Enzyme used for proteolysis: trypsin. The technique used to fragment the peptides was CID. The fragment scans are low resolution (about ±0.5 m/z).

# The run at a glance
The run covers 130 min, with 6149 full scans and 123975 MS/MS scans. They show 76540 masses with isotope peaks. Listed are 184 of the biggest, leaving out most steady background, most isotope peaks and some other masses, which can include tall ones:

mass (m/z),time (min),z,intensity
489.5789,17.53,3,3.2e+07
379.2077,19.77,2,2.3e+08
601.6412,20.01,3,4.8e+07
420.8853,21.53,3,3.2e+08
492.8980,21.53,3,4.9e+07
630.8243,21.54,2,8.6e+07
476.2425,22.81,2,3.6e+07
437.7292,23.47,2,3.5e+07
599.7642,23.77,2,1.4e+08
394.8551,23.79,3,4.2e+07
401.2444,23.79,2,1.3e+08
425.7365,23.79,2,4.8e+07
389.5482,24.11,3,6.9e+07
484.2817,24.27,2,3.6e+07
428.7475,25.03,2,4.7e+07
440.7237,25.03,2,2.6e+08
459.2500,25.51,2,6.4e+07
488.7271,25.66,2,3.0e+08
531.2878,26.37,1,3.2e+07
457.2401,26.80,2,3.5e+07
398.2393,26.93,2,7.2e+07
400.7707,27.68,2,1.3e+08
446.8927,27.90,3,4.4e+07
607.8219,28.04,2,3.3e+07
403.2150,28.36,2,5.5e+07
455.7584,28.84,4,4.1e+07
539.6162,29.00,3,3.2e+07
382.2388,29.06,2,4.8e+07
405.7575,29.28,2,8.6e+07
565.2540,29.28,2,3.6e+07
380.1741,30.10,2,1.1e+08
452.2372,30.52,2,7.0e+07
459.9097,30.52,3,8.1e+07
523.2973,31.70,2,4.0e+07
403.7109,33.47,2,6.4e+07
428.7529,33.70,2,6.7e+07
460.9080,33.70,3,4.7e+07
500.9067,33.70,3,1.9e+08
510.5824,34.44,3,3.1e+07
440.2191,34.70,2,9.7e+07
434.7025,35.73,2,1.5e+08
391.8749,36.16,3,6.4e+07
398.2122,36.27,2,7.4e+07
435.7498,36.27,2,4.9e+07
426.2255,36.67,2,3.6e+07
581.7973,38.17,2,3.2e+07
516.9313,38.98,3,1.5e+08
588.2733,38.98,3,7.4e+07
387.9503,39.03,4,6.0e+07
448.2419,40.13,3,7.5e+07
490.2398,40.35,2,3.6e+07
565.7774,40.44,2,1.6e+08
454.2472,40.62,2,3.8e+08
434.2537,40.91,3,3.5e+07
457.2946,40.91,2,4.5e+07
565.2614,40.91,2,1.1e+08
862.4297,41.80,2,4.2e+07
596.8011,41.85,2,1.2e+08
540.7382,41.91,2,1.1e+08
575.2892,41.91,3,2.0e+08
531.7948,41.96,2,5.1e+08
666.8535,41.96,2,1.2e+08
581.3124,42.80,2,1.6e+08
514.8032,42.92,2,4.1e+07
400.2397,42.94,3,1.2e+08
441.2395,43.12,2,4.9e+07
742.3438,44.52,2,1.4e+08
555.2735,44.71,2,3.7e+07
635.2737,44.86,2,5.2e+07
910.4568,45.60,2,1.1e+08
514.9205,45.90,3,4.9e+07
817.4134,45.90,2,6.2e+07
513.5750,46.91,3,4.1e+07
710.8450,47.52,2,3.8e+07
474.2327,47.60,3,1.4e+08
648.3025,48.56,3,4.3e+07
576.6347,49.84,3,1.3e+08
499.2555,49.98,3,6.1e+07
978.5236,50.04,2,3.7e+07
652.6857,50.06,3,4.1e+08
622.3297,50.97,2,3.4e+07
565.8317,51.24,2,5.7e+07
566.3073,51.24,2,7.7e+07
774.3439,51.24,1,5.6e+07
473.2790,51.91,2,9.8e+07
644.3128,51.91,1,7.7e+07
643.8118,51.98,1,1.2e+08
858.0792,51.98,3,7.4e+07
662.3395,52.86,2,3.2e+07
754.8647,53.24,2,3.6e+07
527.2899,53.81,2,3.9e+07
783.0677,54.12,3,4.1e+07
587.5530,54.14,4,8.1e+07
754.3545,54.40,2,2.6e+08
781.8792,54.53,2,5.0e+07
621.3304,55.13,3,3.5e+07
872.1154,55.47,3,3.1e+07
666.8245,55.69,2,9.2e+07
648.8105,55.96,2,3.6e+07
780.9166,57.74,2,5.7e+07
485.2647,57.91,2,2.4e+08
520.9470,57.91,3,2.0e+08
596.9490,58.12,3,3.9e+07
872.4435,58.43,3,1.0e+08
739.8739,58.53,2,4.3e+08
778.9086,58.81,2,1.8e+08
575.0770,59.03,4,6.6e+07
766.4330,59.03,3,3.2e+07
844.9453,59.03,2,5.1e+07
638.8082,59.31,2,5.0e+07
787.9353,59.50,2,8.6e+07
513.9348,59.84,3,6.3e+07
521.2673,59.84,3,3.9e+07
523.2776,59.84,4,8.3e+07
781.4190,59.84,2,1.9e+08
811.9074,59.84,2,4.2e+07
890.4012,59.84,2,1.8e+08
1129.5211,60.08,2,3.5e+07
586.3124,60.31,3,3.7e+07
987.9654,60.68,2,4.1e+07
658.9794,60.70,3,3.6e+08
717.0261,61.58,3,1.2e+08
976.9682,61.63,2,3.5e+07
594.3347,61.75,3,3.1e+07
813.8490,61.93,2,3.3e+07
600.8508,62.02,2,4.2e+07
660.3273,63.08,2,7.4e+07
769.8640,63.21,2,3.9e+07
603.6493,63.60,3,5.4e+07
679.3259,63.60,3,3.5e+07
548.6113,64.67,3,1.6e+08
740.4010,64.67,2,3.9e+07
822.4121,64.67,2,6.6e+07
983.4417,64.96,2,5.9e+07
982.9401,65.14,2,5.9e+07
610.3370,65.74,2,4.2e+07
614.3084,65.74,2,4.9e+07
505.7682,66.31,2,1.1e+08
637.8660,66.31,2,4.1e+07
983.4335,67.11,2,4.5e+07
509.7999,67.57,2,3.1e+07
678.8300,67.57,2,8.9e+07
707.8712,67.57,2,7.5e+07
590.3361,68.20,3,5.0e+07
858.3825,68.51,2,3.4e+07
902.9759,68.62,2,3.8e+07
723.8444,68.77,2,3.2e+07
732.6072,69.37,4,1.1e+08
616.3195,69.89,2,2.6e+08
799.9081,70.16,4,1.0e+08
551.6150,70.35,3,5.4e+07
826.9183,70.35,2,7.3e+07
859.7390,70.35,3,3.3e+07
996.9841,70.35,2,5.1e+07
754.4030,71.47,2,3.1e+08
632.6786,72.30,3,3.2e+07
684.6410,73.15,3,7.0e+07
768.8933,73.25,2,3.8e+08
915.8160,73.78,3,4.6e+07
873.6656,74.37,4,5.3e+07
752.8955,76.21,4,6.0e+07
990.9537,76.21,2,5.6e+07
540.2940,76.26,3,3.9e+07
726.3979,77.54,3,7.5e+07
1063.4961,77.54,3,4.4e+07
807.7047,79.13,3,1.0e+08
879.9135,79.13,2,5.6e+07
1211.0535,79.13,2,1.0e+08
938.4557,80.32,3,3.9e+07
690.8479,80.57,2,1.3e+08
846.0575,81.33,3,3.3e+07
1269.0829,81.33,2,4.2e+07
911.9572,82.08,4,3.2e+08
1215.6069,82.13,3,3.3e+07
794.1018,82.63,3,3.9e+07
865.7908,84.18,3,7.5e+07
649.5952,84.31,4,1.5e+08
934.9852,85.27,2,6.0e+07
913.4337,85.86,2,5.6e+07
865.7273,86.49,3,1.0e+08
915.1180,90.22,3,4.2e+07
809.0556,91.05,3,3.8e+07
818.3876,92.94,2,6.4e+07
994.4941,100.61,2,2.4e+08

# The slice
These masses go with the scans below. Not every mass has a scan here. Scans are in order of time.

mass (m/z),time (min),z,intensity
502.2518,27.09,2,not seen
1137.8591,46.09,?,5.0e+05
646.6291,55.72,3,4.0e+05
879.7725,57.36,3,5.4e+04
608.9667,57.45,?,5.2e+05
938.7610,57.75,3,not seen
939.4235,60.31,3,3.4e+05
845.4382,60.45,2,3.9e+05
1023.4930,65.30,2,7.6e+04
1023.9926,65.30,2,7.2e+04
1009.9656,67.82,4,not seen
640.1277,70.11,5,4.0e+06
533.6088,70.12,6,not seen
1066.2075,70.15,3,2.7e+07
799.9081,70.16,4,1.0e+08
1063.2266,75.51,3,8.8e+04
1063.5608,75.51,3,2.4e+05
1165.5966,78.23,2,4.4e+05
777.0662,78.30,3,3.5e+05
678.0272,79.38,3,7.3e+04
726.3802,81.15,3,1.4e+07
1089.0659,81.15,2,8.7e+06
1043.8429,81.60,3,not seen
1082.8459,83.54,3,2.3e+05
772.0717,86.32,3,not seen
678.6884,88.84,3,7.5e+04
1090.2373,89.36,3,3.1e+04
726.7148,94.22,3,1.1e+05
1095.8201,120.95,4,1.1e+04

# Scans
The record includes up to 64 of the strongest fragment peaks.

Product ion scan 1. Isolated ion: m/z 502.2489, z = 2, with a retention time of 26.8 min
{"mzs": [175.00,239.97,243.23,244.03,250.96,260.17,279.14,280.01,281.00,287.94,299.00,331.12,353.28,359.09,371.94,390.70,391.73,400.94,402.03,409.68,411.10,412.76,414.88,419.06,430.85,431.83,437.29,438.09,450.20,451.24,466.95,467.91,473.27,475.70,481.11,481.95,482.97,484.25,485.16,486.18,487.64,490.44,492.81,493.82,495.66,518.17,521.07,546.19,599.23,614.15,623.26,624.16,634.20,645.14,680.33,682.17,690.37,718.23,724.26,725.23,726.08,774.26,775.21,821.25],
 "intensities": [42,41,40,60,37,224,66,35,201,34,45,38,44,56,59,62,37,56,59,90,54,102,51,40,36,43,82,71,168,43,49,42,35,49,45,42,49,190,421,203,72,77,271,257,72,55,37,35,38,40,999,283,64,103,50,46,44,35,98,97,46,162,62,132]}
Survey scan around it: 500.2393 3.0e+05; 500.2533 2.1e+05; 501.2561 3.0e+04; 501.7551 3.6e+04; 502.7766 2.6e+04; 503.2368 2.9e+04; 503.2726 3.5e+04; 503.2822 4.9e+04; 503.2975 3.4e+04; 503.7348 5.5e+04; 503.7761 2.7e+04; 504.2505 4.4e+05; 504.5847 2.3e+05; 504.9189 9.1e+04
Interpreted peaks: no assignments
Best candidate: no peptide assigned

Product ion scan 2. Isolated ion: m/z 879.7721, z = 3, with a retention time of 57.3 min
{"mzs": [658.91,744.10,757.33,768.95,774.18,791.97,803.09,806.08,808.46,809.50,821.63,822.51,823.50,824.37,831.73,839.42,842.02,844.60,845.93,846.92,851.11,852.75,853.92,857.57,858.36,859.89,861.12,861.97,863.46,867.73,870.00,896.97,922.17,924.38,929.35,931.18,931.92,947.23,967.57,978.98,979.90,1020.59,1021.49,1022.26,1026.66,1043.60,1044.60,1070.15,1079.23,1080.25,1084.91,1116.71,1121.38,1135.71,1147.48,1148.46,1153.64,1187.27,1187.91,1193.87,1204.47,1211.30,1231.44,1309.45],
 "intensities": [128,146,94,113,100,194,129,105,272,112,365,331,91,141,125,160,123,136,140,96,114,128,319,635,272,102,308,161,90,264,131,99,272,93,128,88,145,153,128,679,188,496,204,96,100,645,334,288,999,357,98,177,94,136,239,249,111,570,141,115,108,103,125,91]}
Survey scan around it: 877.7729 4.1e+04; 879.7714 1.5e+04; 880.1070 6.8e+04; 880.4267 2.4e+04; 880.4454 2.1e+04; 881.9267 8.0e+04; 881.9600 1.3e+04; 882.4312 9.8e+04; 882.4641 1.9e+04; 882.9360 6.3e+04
Interpreted peaks:
y17²⁺: 857.57
y18²⁺: 922.17
b8: 924.38
y19²⁺: 978.98
y9: 1026.66
y20²⁺: 1043.60
y21²⁺: 1079.23
y22²⁺: 1135.71
y23²⁺: 1187.27
Best candidate: YTCLAENEAGSQTSVGELIVKEPAK (90%)

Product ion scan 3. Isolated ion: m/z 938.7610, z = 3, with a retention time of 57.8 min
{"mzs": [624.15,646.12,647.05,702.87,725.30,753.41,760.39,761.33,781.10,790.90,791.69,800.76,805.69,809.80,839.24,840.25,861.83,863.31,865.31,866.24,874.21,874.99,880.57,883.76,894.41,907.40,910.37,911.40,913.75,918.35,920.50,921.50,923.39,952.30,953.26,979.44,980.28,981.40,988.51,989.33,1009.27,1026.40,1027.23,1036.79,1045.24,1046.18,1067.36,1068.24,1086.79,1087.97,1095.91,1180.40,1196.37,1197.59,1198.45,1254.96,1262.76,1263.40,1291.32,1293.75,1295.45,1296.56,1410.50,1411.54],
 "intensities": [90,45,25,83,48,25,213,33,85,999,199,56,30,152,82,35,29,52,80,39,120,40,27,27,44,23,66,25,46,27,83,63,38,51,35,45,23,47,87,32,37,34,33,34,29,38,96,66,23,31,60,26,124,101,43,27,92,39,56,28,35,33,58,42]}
Interpreted peaks:
y6: 624.15
b13²⁺: 646.12
b14²⁺: 702.87
y7: 725.30
b15²⁺: 760.39
b16²⁺: 809.80
y8: 839.24
y8 M+1: 840.25
b17-H2O²⁺: 865.31
b17²⁺: 874.21
y9: 952.30
y9 M+1: 953.26
b19²⁺: 988.51
b10: 1009.27
y10: 1067.36
y10 M+1: 1068.24
b21²⁺: 1095.91
y11: 1196.37
b24²⁺: 1262.76
y12: 1295.45
y12 M+1: 1296.56
y13: 1410.50
y13 M+1: 1411.54
Best candidate: TPGATGHEEEGPQLDVEDLNTGFEGSK (99%)

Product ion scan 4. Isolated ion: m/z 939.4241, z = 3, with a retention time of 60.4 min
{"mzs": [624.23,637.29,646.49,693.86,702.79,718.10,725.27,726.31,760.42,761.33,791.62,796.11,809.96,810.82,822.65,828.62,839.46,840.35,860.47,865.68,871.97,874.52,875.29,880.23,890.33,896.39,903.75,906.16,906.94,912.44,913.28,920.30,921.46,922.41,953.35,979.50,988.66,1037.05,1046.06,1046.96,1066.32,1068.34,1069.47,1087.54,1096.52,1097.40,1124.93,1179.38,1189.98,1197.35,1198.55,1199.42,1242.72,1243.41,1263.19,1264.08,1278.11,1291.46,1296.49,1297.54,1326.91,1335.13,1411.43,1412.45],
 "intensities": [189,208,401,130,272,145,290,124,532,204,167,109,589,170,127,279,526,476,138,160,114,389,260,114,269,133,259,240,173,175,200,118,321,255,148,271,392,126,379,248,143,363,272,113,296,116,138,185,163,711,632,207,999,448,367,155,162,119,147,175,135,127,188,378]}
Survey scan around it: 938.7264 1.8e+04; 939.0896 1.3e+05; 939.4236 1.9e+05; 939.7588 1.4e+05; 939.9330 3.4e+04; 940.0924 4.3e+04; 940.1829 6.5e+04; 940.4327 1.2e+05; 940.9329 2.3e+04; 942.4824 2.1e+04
Interpreted peaks:
y6: 624.23
b13-H2O²⁺: 637.29
b13²⁺: 646.49
b14-H2O²⁺: 693.86
b14²⁺: 702.79
y7: 725.27
y7 M+1: 726.31
b15²⁺: 760.42
b16²⁺: 809.96
b17²⁺: 874.52
b9: 880.23
y17²⁺: 903.75
y9: 953.35
b19²⁺: 988.66
b20-H2O²⁺: 1037.05
b20²⁺: 1046.06
b11: 1066.32
y10: 1068.34
y10 M+1: 1069.47
b21²⁺: 1096.52
b22²⁺: 1124.93
y11-H2O: 1179.38
y11: 1197.35
b24²⁺: 1263.19
b13 or b25²⁺: 1291.46
y12: 1296.49
b26²⁺: 1335.13
y13: 1411.43
Best candidate: TPGATGHEEEGPQLDVEDLN[+0.9840]TGFEGSK as its M+1 isotope (90%)

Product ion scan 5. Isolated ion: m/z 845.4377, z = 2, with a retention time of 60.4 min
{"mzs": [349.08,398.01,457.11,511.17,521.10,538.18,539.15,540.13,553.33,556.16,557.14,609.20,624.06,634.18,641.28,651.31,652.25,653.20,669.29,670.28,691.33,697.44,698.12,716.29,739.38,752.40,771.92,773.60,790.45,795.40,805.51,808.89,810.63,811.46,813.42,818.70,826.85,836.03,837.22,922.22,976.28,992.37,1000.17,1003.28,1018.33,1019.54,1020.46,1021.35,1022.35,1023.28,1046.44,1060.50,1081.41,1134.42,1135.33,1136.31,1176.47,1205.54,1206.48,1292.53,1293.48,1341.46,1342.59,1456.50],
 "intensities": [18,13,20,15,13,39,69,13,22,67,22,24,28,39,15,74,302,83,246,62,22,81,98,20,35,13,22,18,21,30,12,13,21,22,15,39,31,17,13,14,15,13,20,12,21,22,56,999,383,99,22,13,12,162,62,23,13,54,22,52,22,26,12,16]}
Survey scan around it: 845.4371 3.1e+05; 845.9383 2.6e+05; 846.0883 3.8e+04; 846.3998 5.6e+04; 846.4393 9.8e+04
Interpreted peaks:
y3: 349.08
b6-H2O: 538.18
b6-NH3: 539.15
b6-NH3 M+1: 540.13
b6: 556.16
b6 M+1: 557.14
y5: 609.20
b7-H2O: 651.31
b7-NH3: 652.25
b7-NH3 M+1: 653.20
b7: 669.29
b7 M+1: 670.28
y14²⁺: 739.38
y7: 795.40
y9: 1021.35
y9 M+1: 1022.35
b11: 1081.41
y10: 1134.42
y10 M+1: 1135.33
y11: 1205.54
y11 M+1: 1206.48
y12: 1292.53
y12 M+1: 1293.48
b13: 1341.46
b13 M+1: 1342.59
Best candidate: VLNASAIPEGQ[+0.9840]FIDSK (95%)

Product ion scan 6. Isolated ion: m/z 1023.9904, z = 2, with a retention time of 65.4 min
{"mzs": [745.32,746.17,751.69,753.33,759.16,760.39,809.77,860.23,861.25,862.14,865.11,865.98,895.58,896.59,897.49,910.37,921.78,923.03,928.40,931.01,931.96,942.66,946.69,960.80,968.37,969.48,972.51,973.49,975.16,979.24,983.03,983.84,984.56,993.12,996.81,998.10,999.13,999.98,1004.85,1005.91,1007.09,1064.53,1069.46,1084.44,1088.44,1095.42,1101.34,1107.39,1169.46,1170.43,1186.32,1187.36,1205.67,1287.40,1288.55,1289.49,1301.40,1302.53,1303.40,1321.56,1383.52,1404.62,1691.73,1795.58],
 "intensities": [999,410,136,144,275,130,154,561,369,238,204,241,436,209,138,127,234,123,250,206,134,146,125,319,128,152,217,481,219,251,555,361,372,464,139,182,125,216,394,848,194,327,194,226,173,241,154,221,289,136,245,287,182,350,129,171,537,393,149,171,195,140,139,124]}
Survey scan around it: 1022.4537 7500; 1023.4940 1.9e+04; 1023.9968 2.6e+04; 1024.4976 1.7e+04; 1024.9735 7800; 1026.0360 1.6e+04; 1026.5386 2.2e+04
Interpreted peaks:
y7: 745.32
y7 M+1: 746.17
y8: 860.23
y8 M+1: 861.25
b9-H2O: 928.40
y17²⁺: 931.01
y9: 973.49
y10-NH3: 1084.44
y10: 1101.34
b11-H2O: 1169.46
b11: 1187.36
y11: 1287.40
y11 M+1: 1288.55
b17-H2O: 1795.58
Best candidate: GQ[+0.9840]LGSSNDWQLDPTELASK (40%); alternatively GQLGSSNDWQLDPTELASK as its M+1 isotope (25%); alternatively GQLGSSN[+0.9840]DWQLDPTELASK (20%)

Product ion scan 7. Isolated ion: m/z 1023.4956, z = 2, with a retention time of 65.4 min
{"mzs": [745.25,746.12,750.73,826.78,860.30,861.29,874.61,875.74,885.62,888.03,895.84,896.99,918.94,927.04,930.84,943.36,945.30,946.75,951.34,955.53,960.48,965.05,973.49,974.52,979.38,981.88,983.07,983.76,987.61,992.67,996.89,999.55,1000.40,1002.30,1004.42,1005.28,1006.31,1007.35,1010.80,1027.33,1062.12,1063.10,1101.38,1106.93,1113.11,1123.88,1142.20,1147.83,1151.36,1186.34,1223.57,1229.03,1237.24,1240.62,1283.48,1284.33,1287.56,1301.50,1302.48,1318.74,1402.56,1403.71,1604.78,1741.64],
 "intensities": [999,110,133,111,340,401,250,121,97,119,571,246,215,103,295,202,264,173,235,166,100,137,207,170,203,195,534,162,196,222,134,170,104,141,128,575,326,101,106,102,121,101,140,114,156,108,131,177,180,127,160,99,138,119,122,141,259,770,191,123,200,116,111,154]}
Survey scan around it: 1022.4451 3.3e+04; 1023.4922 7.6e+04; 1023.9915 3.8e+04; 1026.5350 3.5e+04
Interpreted peaks:
y7: 745.25
y7 M+1: 746.12
y8: 860.30
y17²⁺: 930.84
b9: 945.30
y9: 973.49
y10: 1101.38
b11: 1186.34
b12-H2O: 1283.48
y11: 1287.56
b12: 1301.50
b12 M+1: 1302.48
y12: 1402.56
y12 M+1: 1403.71
b16: 1741.64
Best candidate: GQLGSSNDWQLDPTELASK (99%)

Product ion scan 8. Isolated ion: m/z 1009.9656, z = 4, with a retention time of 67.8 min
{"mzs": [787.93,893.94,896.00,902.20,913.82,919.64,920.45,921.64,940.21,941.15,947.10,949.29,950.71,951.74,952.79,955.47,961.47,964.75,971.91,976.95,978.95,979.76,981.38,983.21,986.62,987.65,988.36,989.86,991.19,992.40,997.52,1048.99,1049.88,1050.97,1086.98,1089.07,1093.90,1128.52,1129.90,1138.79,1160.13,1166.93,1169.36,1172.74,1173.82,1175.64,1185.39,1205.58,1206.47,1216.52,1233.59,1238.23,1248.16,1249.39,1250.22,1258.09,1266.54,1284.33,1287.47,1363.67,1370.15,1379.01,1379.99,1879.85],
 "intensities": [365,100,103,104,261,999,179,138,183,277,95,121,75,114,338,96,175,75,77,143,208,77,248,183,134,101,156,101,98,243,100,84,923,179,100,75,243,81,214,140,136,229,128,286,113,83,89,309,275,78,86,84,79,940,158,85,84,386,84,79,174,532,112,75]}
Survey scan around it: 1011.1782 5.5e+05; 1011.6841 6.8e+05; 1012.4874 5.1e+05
Interpreted peaks:
y27³⁺: 976.95
y31³⁺: 1086.98
y22-H2O²⁺: 1160.13
y22²⁺: 1169.36
y33³⁺: 1172.74
y34³⁺: 1205.58
y35³⁺: 1249.39
y24²⁺: 1287.47
Best candidate: YQMVQEGTTAELLVHGVEQEDAGEYTCDAGHTQSIAR (40%)

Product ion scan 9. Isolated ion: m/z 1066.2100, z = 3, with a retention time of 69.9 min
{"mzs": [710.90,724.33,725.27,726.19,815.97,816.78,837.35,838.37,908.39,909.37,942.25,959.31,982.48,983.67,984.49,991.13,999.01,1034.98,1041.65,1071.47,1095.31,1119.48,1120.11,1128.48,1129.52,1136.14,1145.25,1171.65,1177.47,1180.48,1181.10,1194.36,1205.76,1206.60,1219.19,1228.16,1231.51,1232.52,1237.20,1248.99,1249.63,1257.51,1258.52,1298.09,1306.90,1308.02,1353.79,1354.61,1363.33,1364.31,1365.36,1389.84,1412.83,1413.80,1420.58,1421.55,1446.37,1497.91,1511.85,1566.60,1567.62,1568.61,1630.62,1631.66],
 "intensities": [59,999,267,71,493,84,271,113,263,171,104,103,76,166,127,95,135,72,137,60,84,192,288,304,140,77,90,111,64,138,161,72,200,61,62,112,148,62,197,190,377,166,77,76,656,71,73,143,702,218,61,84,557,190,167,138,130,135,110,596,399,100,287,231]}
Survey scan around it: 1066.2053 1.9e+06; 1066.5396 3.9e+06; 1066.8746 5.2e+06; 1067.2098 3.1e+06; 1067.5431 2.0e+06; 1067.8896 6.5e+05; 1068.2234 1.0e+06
Interpreted peaks:
y12²⁺: 710.90
y6: 724.33
y6 M+1: 725.27
y14²⁺: 815.97
y7: 837.35
y7 M+1: 838.37
y8: 908.39
y8 M+1: 909.37
b10: 959.31
y17²⁺: 991.13
y28³⁺: 999.01
b20²⁺: 1034.98
y18²⁺: 1041.65
y9: 1071.47
y20²⁺: 1119.48
y10: 1128.48
y10 M+1: 1129.52
b22-H2O²⁺: 1136.14
b22²⁺: 1145.25
b23-H2O²⁺: 1171.65
y21²⁺: 1177.47
b23²⁺: 1180.48
y22²⁺: 1205.76
b24-H2O²⁺: 1228.16
b24²⁺: 1237.20
y23²⁺: 1248.99
y11: 1257.51
y11 M+1: 1258.52
y24²⁺: 1306.90
y25²⁺: 1363.33
b27²⁺: 1389.84
y26²⁺: 1412.83
y12: 1420.58
y12 M+1: 1421.55
b28²⁺: 1446.37
y28²⁺: 1497.91
b29²⁺: 1511.85
b16: 1566.60
b16 M+1: 1567.62
y14: 1630.62
y14 M+1: 1631.66
Best candidate: TTGIVLDSGDGVTHNVPIYEGYALPHAIMR (99%)

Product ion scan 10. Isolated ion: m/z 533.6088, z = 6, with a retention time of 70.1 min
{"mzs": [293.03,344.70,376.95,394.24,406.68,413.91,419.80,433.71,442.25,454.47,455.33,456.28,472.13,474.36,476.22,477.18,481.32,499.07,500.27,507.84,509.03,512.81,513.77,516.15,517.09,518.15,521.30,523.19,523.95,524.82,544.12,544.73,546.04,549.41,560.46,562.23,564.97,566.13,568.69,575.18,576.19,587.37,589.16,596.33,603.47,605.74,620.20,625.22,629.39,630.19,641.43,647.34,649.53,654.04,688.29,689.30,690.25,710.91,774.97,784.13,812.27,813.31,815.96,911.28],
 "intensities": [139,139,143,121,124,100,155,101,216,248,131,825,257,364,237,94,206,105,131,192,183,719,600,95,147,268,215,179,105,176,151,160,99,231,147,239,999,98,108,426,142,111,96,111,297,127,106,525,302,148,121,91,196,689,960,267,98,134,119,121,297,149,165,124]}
Interpreted peaks:
b5 or y4-H2O: 472.13
y10²⁺: 564.97
y11²⁺: 629.39
b16²⁺: 784.13
Best candidate: TTGIVLDSGDGVTHNVPIYEGYALPHAIMR (60%)

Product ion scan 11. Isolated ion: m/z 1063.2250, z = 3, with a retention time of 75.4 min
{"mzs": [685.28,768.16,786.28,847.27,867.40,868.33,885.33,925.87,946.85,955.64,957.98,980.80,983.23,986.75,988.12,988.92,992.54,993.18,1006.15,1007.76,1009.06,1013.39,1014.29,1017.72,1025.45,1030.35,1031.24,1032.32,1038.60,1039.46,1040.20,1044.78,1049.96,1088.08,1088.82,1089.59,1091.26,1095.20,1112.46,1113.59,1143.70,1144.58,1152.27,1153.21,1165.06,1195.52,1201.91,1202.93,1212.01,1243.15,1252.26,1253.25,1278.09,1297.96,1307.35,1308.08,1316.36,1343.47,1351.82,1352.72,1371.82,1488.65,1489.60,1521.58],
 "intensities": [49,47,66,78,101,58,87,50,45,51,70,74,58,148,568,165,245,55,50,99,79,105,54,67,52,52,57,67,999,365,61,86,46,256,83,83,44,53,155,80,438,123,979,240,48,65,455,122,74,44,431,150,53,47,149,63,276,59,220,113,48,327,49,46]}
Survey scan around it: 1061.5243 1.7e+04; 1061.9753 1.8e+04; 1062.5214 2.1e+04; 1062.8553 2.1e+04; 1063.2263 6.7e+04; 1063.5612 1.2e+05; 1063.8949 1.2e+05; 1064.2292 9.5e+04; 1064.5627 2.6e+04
Interpreted peaks:
b7: 685.28
b8: 786.28
y7: 847.27
b9-H2O: 867.40
b9: 885.33
y17²⁺: 988.12
y27³⁺: 992.54
b10: 1013.39
b10 M+1: 1014.29
y18²⁺: 1038.60
y19²⁺: 1088.08
b11: 1112.46
y20²⁺: 1152.27
b12-H2O: 1195.52
y21²⁺: 1201.91
y22²⁺: 1252.26
y23-H2O²⁺: 1307.35
y23²⁺: 1316.36
y24²⁺: 1351.82
y27²⁺: 1488.65
y13: 1521.58
Best candidate: IVSGEAQTVQVTPENLQDFVGKPVFTVER (90%)

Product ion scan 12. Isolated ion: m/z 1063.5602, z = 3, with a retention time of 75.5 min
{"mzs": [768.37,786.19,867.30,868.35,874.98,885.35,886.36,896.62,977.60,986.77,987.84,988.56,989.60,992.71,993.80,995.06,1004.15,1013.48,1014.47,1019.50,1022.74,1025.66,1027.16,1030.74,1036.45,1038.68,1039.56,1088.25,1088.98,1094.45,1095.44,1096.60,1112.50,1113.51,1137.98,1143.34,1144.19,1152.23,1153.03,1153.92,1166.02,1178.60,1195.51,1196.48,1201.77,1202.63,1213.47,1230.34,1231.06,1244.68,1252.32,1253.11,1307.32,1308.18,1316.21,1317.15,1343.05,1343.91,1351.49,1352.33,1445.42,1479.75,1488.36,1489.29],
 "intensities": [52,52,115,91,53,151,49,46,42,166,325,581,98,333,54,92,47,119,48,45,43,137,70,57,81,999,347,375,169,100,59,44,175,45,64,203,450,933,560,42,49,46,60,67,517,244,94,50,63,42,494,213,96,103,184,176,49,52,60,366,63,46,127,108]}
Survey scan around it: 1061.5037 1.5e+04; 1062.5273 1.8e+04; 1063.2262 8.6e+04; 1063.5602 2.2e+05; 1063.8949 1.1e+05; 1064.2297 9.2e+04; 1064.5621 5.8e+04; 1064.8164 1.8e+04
Interpreted peaks:
b8: 786.19
b9-H2O: 867.30
y15²⁺: 874.98
b9: 885.35
b9 M+1: 886.36
y17²⁺: 987.84
y27³⁺: 992.71
b10: 1013.48
y28³⁺: 1025.66
y18²⁺: 1038.68
y19²⁺: 1088.25
b11-H2O: 1094.45
b11: 1112.50
y20²⁺: 1152.23
b12-H2O: 1195.51
b12-NH3: 1196.48
y21²⁺: 1201.77
b12: 1213.47
y22²⁺: 1252.32
y23-H2O²⁺: 1307.32
y23²⁺: 1316.21
y27²⁺: 1488.36
Best candidate: IVSGEAQTVQVTPENLQDFVGKPVFTVER as its M+1 isotope (90%)

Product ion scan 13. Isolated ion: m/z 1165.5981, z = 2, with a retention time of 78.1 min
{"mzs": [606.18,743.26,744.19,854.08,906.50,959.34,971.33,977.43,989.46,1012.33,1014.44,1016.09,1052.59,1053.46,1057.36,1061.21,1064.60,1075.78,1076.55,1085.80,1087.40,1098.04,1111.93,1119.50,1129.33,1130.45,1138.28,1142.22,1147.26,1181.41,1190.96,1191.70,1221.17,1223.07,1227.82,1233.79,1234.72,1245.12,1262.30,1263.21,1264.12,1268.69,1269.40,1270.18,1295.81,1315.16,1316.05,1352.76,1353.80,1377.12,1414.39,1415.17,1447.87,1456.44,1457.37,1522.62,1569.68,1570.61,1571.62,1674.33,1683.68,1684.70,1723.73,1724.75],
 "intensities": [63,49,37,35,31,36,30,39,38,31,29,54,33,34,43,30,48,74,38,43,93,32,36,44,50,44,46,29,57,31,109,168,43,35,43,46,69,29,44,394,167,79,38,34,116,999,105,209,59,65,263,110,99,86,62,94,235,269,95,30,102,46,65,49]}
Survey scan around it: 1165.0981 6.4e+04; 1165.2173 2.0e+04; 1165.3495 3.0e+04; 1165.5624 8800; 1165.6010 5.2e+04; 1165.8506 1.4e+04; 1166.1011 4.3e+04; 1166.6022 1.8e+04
Interpreted peaks: no assignments
Best candidate: unassigned

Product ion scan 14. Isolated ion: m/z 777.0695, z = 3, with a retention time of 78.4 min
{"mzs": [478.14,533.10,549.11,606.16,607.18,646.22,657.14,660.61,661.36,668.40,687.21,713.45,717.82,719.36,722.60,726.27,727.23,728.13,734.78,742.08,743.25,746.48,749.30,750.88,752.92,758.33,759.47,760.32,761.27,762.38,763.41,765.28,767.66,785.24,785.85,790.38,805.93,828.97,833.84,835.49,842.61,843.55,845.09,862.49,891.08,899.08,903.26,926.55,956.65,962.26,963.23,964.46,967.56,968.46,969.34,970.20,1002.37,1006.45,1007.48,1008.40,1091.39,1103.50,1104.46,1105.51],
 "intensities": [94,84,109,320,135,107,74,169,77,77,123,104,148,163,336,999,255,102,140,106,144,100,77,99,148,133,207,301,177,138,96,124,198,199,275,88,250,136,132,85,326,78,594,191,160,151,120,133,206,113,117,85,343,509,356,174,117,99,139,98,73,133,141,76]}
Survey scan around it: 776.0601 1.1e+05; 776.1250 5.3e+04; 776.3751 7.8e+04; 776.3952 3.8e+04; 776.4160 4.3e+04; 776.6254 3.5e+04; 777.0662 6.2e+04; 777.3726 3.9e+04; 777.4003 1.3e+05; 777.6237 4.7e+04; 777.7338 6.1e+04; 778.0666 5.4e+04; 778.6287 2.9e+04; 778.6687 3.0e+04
Interpreted peaks:
y4: 478.14
b5: 533.10
y5: 549.11
y6: 606.16
y6 M+1: 607.18
b6: 646.22
b12²⁺: 657.14
y7: 719.36
b7: 760.32
b7 M+1: 761.27
y15²⁺: 785.24
y8: 790.38
b15²⁺: 805.93
y16²⁺: 842.61
b16²⁺: 862.49
b17²⁺: 891.08
y17²⁺: 899.08
y9: 903.26
b18²⁺: 926.55
Best candidate: NFSAIINPPQAC[+57.0215]ILAIGASEDK (90%)

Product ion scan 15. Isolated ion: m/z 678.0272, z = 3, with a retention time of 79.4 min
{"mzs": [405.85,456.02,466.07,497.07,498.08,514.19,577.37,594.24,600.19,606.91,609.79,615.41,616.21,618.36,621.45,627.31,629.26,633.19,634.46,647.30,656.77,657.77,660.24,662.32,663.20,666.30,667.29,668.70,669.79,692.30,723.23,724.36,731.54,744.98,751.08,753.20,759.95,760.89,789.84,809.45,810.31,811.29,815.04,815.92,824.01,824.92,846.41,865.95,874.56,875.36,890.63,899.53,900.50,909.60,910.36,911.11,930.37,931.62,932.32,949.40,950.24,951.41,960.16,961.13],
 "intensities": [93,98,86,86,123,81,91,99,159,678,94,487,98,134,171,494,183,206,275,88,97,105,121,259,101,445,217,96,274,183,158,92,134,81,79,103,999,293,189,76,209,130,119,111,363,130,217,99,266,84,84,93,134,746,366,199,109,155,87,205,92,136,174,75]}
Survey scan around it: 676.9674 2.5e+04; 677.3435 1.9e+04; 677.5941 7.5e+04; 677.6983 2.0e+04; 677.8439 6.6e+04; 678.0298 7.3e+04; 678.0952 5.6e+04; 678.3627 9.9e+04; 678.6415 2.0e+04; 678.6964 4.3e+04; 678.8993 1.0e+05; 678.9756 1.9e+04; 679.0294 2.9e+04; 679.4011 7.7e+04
Interpreted peaks:
b5: 514.19
y11²⁺: 618.36
y5: 629.26
y13²⁺: 731.54
y14-H2O²⁺: 751.08
y14²⁺: 759.95
y15²⁺: 824.01
y16²⁺: 874.56
y8: 930.37
y17²⁺: 931.62
y18²⁺: 960.16
Best candidate: LGNTQGIISAFSTIMSVHR (99%)

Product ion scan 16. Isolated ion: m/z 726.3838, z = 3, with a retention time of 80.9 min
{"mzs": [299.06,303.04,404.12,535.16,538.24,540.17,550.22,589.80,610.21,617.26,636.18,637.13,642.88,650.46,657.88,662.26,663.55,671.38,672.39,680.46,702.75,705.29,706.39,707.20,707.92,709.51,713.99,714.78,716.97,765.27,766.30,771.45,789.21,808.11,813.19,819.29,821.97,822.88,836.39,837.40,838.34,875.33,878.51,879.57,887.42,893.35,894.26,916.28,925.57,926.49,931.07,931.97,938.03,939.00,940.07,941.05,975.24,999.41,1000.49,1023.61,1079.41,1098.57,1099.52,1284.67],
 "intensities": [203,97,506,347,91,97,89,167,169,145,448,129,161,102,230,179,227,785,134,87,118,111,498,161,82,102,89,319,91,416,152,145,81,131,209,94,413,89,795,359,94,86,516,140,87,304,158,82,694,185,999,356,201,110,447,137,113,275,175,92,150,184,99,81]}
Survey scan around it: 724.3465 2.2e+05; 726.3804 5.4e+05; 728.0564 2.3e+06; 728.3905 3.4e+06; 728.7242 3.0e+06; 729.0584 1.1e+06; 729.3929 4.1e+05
Interpreted peaks:
b3: 299.06
y2: 303.04
y3: 404.12
y4: 535.16
y10²⁺: 540.17
b10²⁺: 550.22
y11²⁺: 589.80
b6: 610.21
y5: 636.18
y5 M+1: 637.13
b12²⁺: 642.88
b13-H2O²⁺ or y12-H2O²⁺: 662.26
y12²⁺ or b13²⁺: 671.38
b7-H2O: 705.29
y6: 765.27
y6 M+1: 766.30
b15²⁺: 771.45
y7-NH3: 819.29
b16²⁺: 821.97
b8 or y7: 836.39
y8-H2O: 875.33
b17-H2O²⁺: 878.51
b17²⁺: 887.42
y8: 893.35
y8 M+1: 894.26
b18²⁺: 938.03
y17²⁺: 940.07
b9: 999.41
b9 M+1: 1000.49
y19-H2O²⁺: 1023.61
y10: 1079.41
b10: 1098.57
b10 M+1: 1099.52
b12: 1284.67
Best candidate: IGQPTLLLYVDAGAETMTQR (99%)

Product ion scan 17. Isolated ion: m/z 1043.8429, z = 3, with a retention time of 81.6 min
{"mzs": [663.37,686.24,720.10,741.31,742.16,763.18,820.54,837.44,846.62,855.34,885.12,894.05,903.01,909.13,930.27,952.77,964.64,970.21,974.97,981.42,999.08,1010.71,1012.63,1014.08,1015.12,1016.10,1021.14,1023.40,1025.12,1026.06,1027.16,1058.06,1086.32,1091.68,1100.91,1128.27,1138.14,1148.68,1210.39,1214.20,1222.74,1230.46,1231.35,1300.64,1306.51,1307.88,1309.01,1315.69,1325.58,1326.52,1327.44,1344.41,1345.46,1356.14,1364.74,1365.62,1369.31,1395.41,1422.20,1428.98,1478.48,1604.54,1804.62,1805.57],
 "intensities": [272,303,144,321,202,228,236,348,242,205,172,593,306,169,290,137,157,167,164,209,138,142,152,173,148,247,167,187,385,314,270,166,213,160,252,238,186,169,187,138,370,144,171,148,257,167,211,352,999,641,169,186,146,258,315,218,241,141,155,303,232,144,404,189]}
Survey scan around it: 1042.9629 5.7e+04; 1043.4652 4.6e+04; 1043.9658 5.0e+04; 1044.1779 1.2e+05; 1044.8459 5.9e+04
Interpreted peaks: no assignments
Best candidate: not identified

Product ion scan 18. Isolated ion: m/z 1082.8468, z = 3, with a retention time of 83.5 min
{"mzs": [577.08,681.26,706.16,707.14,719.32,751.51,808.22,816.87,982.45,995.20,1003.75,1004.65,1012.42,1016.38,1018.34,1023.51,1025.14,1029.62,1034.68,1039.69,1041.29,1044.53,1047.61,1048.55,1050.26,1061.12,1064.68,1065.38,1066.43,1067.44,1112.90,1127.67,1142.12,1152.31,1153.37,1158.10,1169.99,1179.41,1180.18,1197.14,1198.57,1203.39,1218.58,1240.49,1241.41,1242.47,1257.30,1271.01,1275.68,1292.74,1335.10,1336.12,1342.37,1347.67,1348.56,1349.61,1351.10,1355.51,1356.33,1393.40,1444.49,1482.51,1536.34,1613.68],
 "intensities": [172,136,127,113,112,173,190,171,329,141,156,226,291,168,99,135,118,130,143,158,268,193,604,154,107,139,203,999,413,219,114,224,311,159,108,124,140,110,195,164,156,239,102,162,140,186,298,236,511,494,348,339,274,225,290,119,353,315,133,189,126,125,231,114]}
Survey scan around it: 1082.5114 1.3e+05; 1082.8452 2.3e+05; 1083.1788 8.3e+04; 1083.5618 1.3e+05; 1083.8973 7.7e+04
Interpreted peaks:
y4 or y9²⁺: 577.08
b7: 681.26
y5: 706.16
b14²⁺: 751.51
b15²⁺: 816.87
b18-H2O²⁺: 995.20
b19²⁺: 1047.61
y8: 1065.38
y8 M+1: 1066.43
y9: 1152.31
y9 M+1: 1153.37
b22²⁺: 1197.14
b23²⁺: 1271.01
b24²⁺: 1335.10
y12: 1482.51
b27²⁺ or y27-H2O²⁺: 1536.34
y13: 1613.68
Best candidate: RAVLAGIYNTTELVMMQDSSPDFEDTWR as its M+1 isotope (65%)

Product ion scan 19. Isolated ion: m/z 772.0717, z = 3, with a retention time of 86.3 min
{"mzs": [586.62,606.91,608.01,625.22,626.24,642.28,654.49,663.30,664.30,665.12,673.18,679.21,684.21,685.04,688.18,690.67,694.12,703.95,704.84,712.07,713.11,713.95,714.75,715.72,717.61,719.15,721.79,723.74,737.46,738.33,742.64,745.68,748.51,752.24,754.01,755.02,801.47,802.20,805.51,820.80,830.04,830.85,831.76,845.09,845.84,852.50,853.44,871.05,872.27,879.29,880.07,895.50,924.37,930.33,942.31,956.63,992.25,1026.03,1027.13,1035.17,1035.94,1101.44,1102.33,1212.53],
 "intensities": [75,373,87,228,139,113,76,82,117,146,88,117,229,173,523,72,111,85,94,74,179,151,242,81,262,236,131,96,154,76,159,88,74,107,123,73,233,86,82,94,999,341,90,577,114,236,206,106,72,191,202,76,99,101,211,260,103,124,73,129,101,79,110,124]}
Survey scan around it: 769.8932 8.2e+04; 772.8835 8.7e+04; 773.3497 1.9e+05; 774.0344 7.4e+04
Interpreted peaks: no assignments
Best candidate: no peptide assigned

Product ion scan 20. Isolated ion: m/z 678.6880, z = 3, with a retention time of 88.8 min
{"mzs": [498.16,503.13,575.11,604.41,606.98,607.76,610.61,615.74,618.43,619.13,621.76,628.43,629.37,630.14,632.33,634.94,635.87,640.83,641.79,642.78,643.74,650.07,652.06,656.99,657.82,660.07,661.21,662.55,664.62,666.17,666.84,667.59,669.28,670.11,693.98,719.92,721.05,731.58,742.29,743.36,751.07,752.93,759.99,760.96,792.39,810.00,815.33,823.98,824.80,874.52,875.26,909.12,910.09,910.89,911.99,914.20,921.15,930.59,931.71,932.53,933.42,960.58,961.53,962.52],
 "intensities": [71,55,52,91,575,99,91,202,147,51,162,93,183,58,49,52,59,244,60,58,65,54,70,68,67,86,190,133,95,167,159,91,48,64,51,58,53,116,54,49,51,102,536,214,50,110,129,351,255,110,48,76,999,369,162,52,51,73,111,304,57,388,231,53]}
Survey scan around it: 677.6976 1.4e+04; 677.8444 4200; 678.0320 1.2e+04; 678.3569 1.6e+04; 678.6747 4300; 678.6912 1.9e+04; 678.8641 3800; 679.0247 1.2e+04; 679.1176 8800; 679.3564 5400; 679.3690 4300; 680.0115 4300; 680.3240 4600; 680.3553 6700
Interpreted peaks:
y11²⁺: 618.43
y5: 629.37
y18³⁺: 640.83
y13²⁺: 731.58
y6: 742.29
y14²⁺: 759.99
y15²⁺: 823.98
y16²⁺: 874.52
y18²⁺: 960.58
Best candidate: LGN[+0.9840]TQGIISAFSTIMSVHR as its M+1 isotope (85%)

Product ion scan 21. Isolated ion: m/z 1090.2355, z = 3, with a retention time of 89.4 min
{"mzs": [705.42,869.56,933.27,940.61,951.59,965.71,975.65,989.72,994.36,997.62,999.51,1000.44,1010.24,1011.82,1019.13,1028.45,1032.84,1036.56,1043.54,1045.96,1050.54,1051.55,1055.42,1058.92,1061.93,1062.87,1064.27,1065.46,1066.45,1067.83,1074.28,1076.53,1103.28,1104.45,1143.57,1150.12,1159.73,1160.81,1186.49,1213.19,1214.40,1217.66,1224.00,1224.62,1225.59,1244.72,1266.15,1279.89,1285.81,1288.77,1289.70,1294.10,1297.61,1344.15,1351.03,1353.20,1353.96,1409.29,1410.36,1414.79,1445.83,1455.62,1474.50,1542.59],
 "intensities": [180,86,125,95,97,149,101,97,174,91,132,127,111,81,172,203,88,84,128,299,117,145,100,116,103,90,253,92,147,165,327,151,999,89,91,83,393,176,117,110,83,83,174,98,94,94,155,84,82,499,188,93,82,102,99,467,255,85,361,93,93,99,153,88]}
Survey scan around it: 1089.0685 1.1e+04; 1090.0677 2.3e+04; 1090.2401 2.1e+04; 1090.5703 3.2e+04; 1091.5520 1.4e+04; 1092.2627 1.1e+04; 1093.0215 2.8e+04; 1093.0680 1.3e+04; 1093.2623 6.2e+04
Interpreted peaks:
y9: 951.59
y21²⁺: 1103.28
b10-H2O: 1143.57
b21²⁺ or y22²⁺: 1159.73
y24²⁺: 1288.77
y25²⁺: 1353.20
Best candidate: TMAFLEEELPITACGVYTYGKPVPGLVTLR (80%)

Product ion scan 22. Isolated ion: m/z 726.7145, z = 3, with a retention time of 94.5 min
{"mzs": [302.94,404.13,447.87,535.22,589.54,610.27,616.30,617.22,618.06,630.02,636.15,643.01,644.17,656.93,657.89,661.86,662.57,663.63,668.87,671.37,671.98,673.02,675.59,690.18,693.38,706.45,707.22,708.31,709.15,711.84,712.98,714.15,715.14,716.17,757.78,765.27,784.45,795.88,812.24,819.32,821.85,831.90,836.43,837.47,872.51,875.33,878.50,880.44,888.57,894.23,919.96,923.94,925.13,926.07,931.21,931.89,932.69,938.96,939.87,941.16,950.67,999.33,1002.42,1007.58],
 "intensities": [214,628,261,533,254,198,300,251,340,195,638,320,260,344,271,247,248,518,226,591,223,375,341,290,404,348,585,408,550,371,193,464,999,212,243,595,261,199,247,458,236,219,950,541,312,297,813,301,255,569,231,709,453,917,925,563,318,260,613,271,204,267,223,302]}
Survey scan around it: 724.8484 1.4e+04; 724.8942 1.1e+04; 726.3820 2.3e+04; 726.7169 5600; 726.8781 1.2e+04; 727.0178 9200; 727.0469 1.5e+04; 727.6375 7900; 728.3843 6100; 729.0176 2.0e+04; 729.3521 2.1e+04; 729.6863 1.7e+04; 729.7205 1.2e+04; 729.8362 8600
Interpreted peaks:
y3: 404.13
y4: 535.22
b6: 610.27
y5: 636.15
b12²⁺: 643.01
y12²⁺ or b13²⁺: 671.37
y6: 765.27
y14²⁺: 784.45
b16²⁺: 821.85
y15-H2O²⁺: 831.90
b8 or y7: 836.43
y8-H2O: 875.33
y17²⁺: 939.87
b19²⁺: 1002.42
Best candidate: IGQPTLLLYVDAGAETMTQR as its M+1 isotope (90%)

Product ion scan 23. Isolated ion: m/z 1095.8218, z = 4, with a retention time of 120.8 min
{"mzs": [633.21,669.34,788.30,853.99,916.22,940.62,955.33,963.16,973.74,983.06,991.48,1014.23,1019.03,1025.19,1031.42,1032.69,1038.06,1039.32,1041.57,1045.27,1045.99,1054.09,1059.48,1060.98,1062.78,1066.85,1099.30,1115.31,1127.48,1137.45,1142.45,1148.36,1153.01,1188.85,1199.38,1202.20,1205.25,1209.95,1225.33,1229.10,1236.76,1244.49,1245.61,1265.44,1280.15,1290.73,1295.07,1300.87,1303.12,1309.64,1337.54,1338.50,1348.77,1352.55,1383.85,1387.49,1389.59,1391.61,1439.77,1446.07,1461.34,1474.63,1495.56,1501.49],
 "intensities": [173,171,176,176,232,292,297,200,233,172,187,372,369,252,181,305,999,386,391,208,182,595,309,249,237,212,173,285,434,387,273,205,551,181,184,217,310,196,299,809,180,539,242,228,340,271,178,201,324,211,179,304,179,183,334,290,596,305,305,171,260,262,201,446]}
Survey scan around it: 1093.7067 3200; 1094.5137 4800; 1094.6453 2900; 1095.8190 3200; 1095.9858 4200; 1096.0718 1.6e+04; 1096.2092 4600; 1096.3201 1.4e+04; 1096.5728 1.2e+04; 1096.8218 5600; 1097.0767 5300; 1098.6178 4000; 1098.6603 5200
Interpreted peaks:
y7: 788.30
y16²⁺: 963.16
y9: 1031.42
b22²⁺: 1229.10
y11: 1265.44
b24²⁺: 1387.49
y36³⁺: 1389.59
y13-H2O: 1474.63
b26²⁺: 1501.49
Best candidate: LTPFILGALIAMYEHKIFVQGIMWDINSFDQWGVELGK (90%)

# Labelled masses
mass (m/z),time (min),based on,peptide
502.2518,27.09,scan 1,unassigned
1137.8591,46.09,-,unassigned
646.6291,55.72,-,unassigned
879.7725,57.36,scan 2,YTCLAENEAGSQTSVGELIVKEPAK
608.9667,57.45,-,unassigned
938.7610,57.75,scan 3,TPGATGHEEEGPQLDVEDLNTGFEGSK
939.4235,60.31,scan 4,TPGATGHEEEGPQLDVEDLN[+0.9840]TGFEGSK as its M+1 isotope
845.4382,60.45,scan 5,VLNASAIPEGQ[+0.9840]FIDSK
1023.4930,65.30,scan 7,GQLGSSNDWQLDPTELASK
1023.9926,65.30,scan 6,GQ[+0.9840]LGSSNDWQLDPTELASK (modification uncertain)
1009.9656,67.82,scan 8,YQMVQEGTTAELLVHGVEQEDAGEYTCDAGHTQSIAR (only a guess)
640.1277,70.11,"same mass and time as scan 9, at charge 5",TTGIVLDSGDGVTHNVPIYEGYALPHAIMR
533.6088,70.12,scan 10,TTGIVLDSGDGVTHNVPIYEGYALPHAIMR (uncertain)
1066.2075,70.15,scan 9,TTGIVLDSGDGVTHNVPIYEGYALPHAIMR
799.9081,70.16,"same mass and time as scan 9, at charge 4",TTGIVLDSGDGVTHNVPIYEGYALPHAIMR
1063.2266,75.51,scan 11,IVSGEAQTVQVTPENLQDFVGKPVFTVER
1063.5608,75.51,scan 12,IVSGEAQTVQVTPENLQDFVGKPVFTVER as its M+1 isotope
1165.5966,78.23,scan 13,unassigned
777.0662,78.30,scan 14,NFSAIINPPQAC[+57.0215]ILAIGASEDK
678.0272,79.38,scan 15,LGNTQGIISAFSTIMSVHR
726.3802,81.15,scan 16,IGQPTLLLYVDAGAETMTQR
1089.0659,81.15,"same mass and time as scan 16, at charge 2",IGQPTLLLYVDAGAETMTQR
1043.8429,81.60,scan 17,unassigned
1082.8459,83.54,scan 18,RAVLAGIYNTTELVMMQDSSPDFEDTWR as its M+1 isotope (uncertain)
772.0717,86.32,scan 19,unassigned
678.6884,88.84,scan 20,LGN[+0.9840]TQGIISAFSTIMSVHR as its M+1 isotope
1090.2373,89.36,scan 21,TMAFLEEELPITACGVYTYGKPVPGLVTLR (uncertain)
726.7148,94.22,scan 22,IGQPTLLLYVDAGAETMTQR as its M+1 isotope
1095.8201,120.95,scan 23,LTPFILGALIAMYEHKIFVQGIMWDINSFDQWGVELGK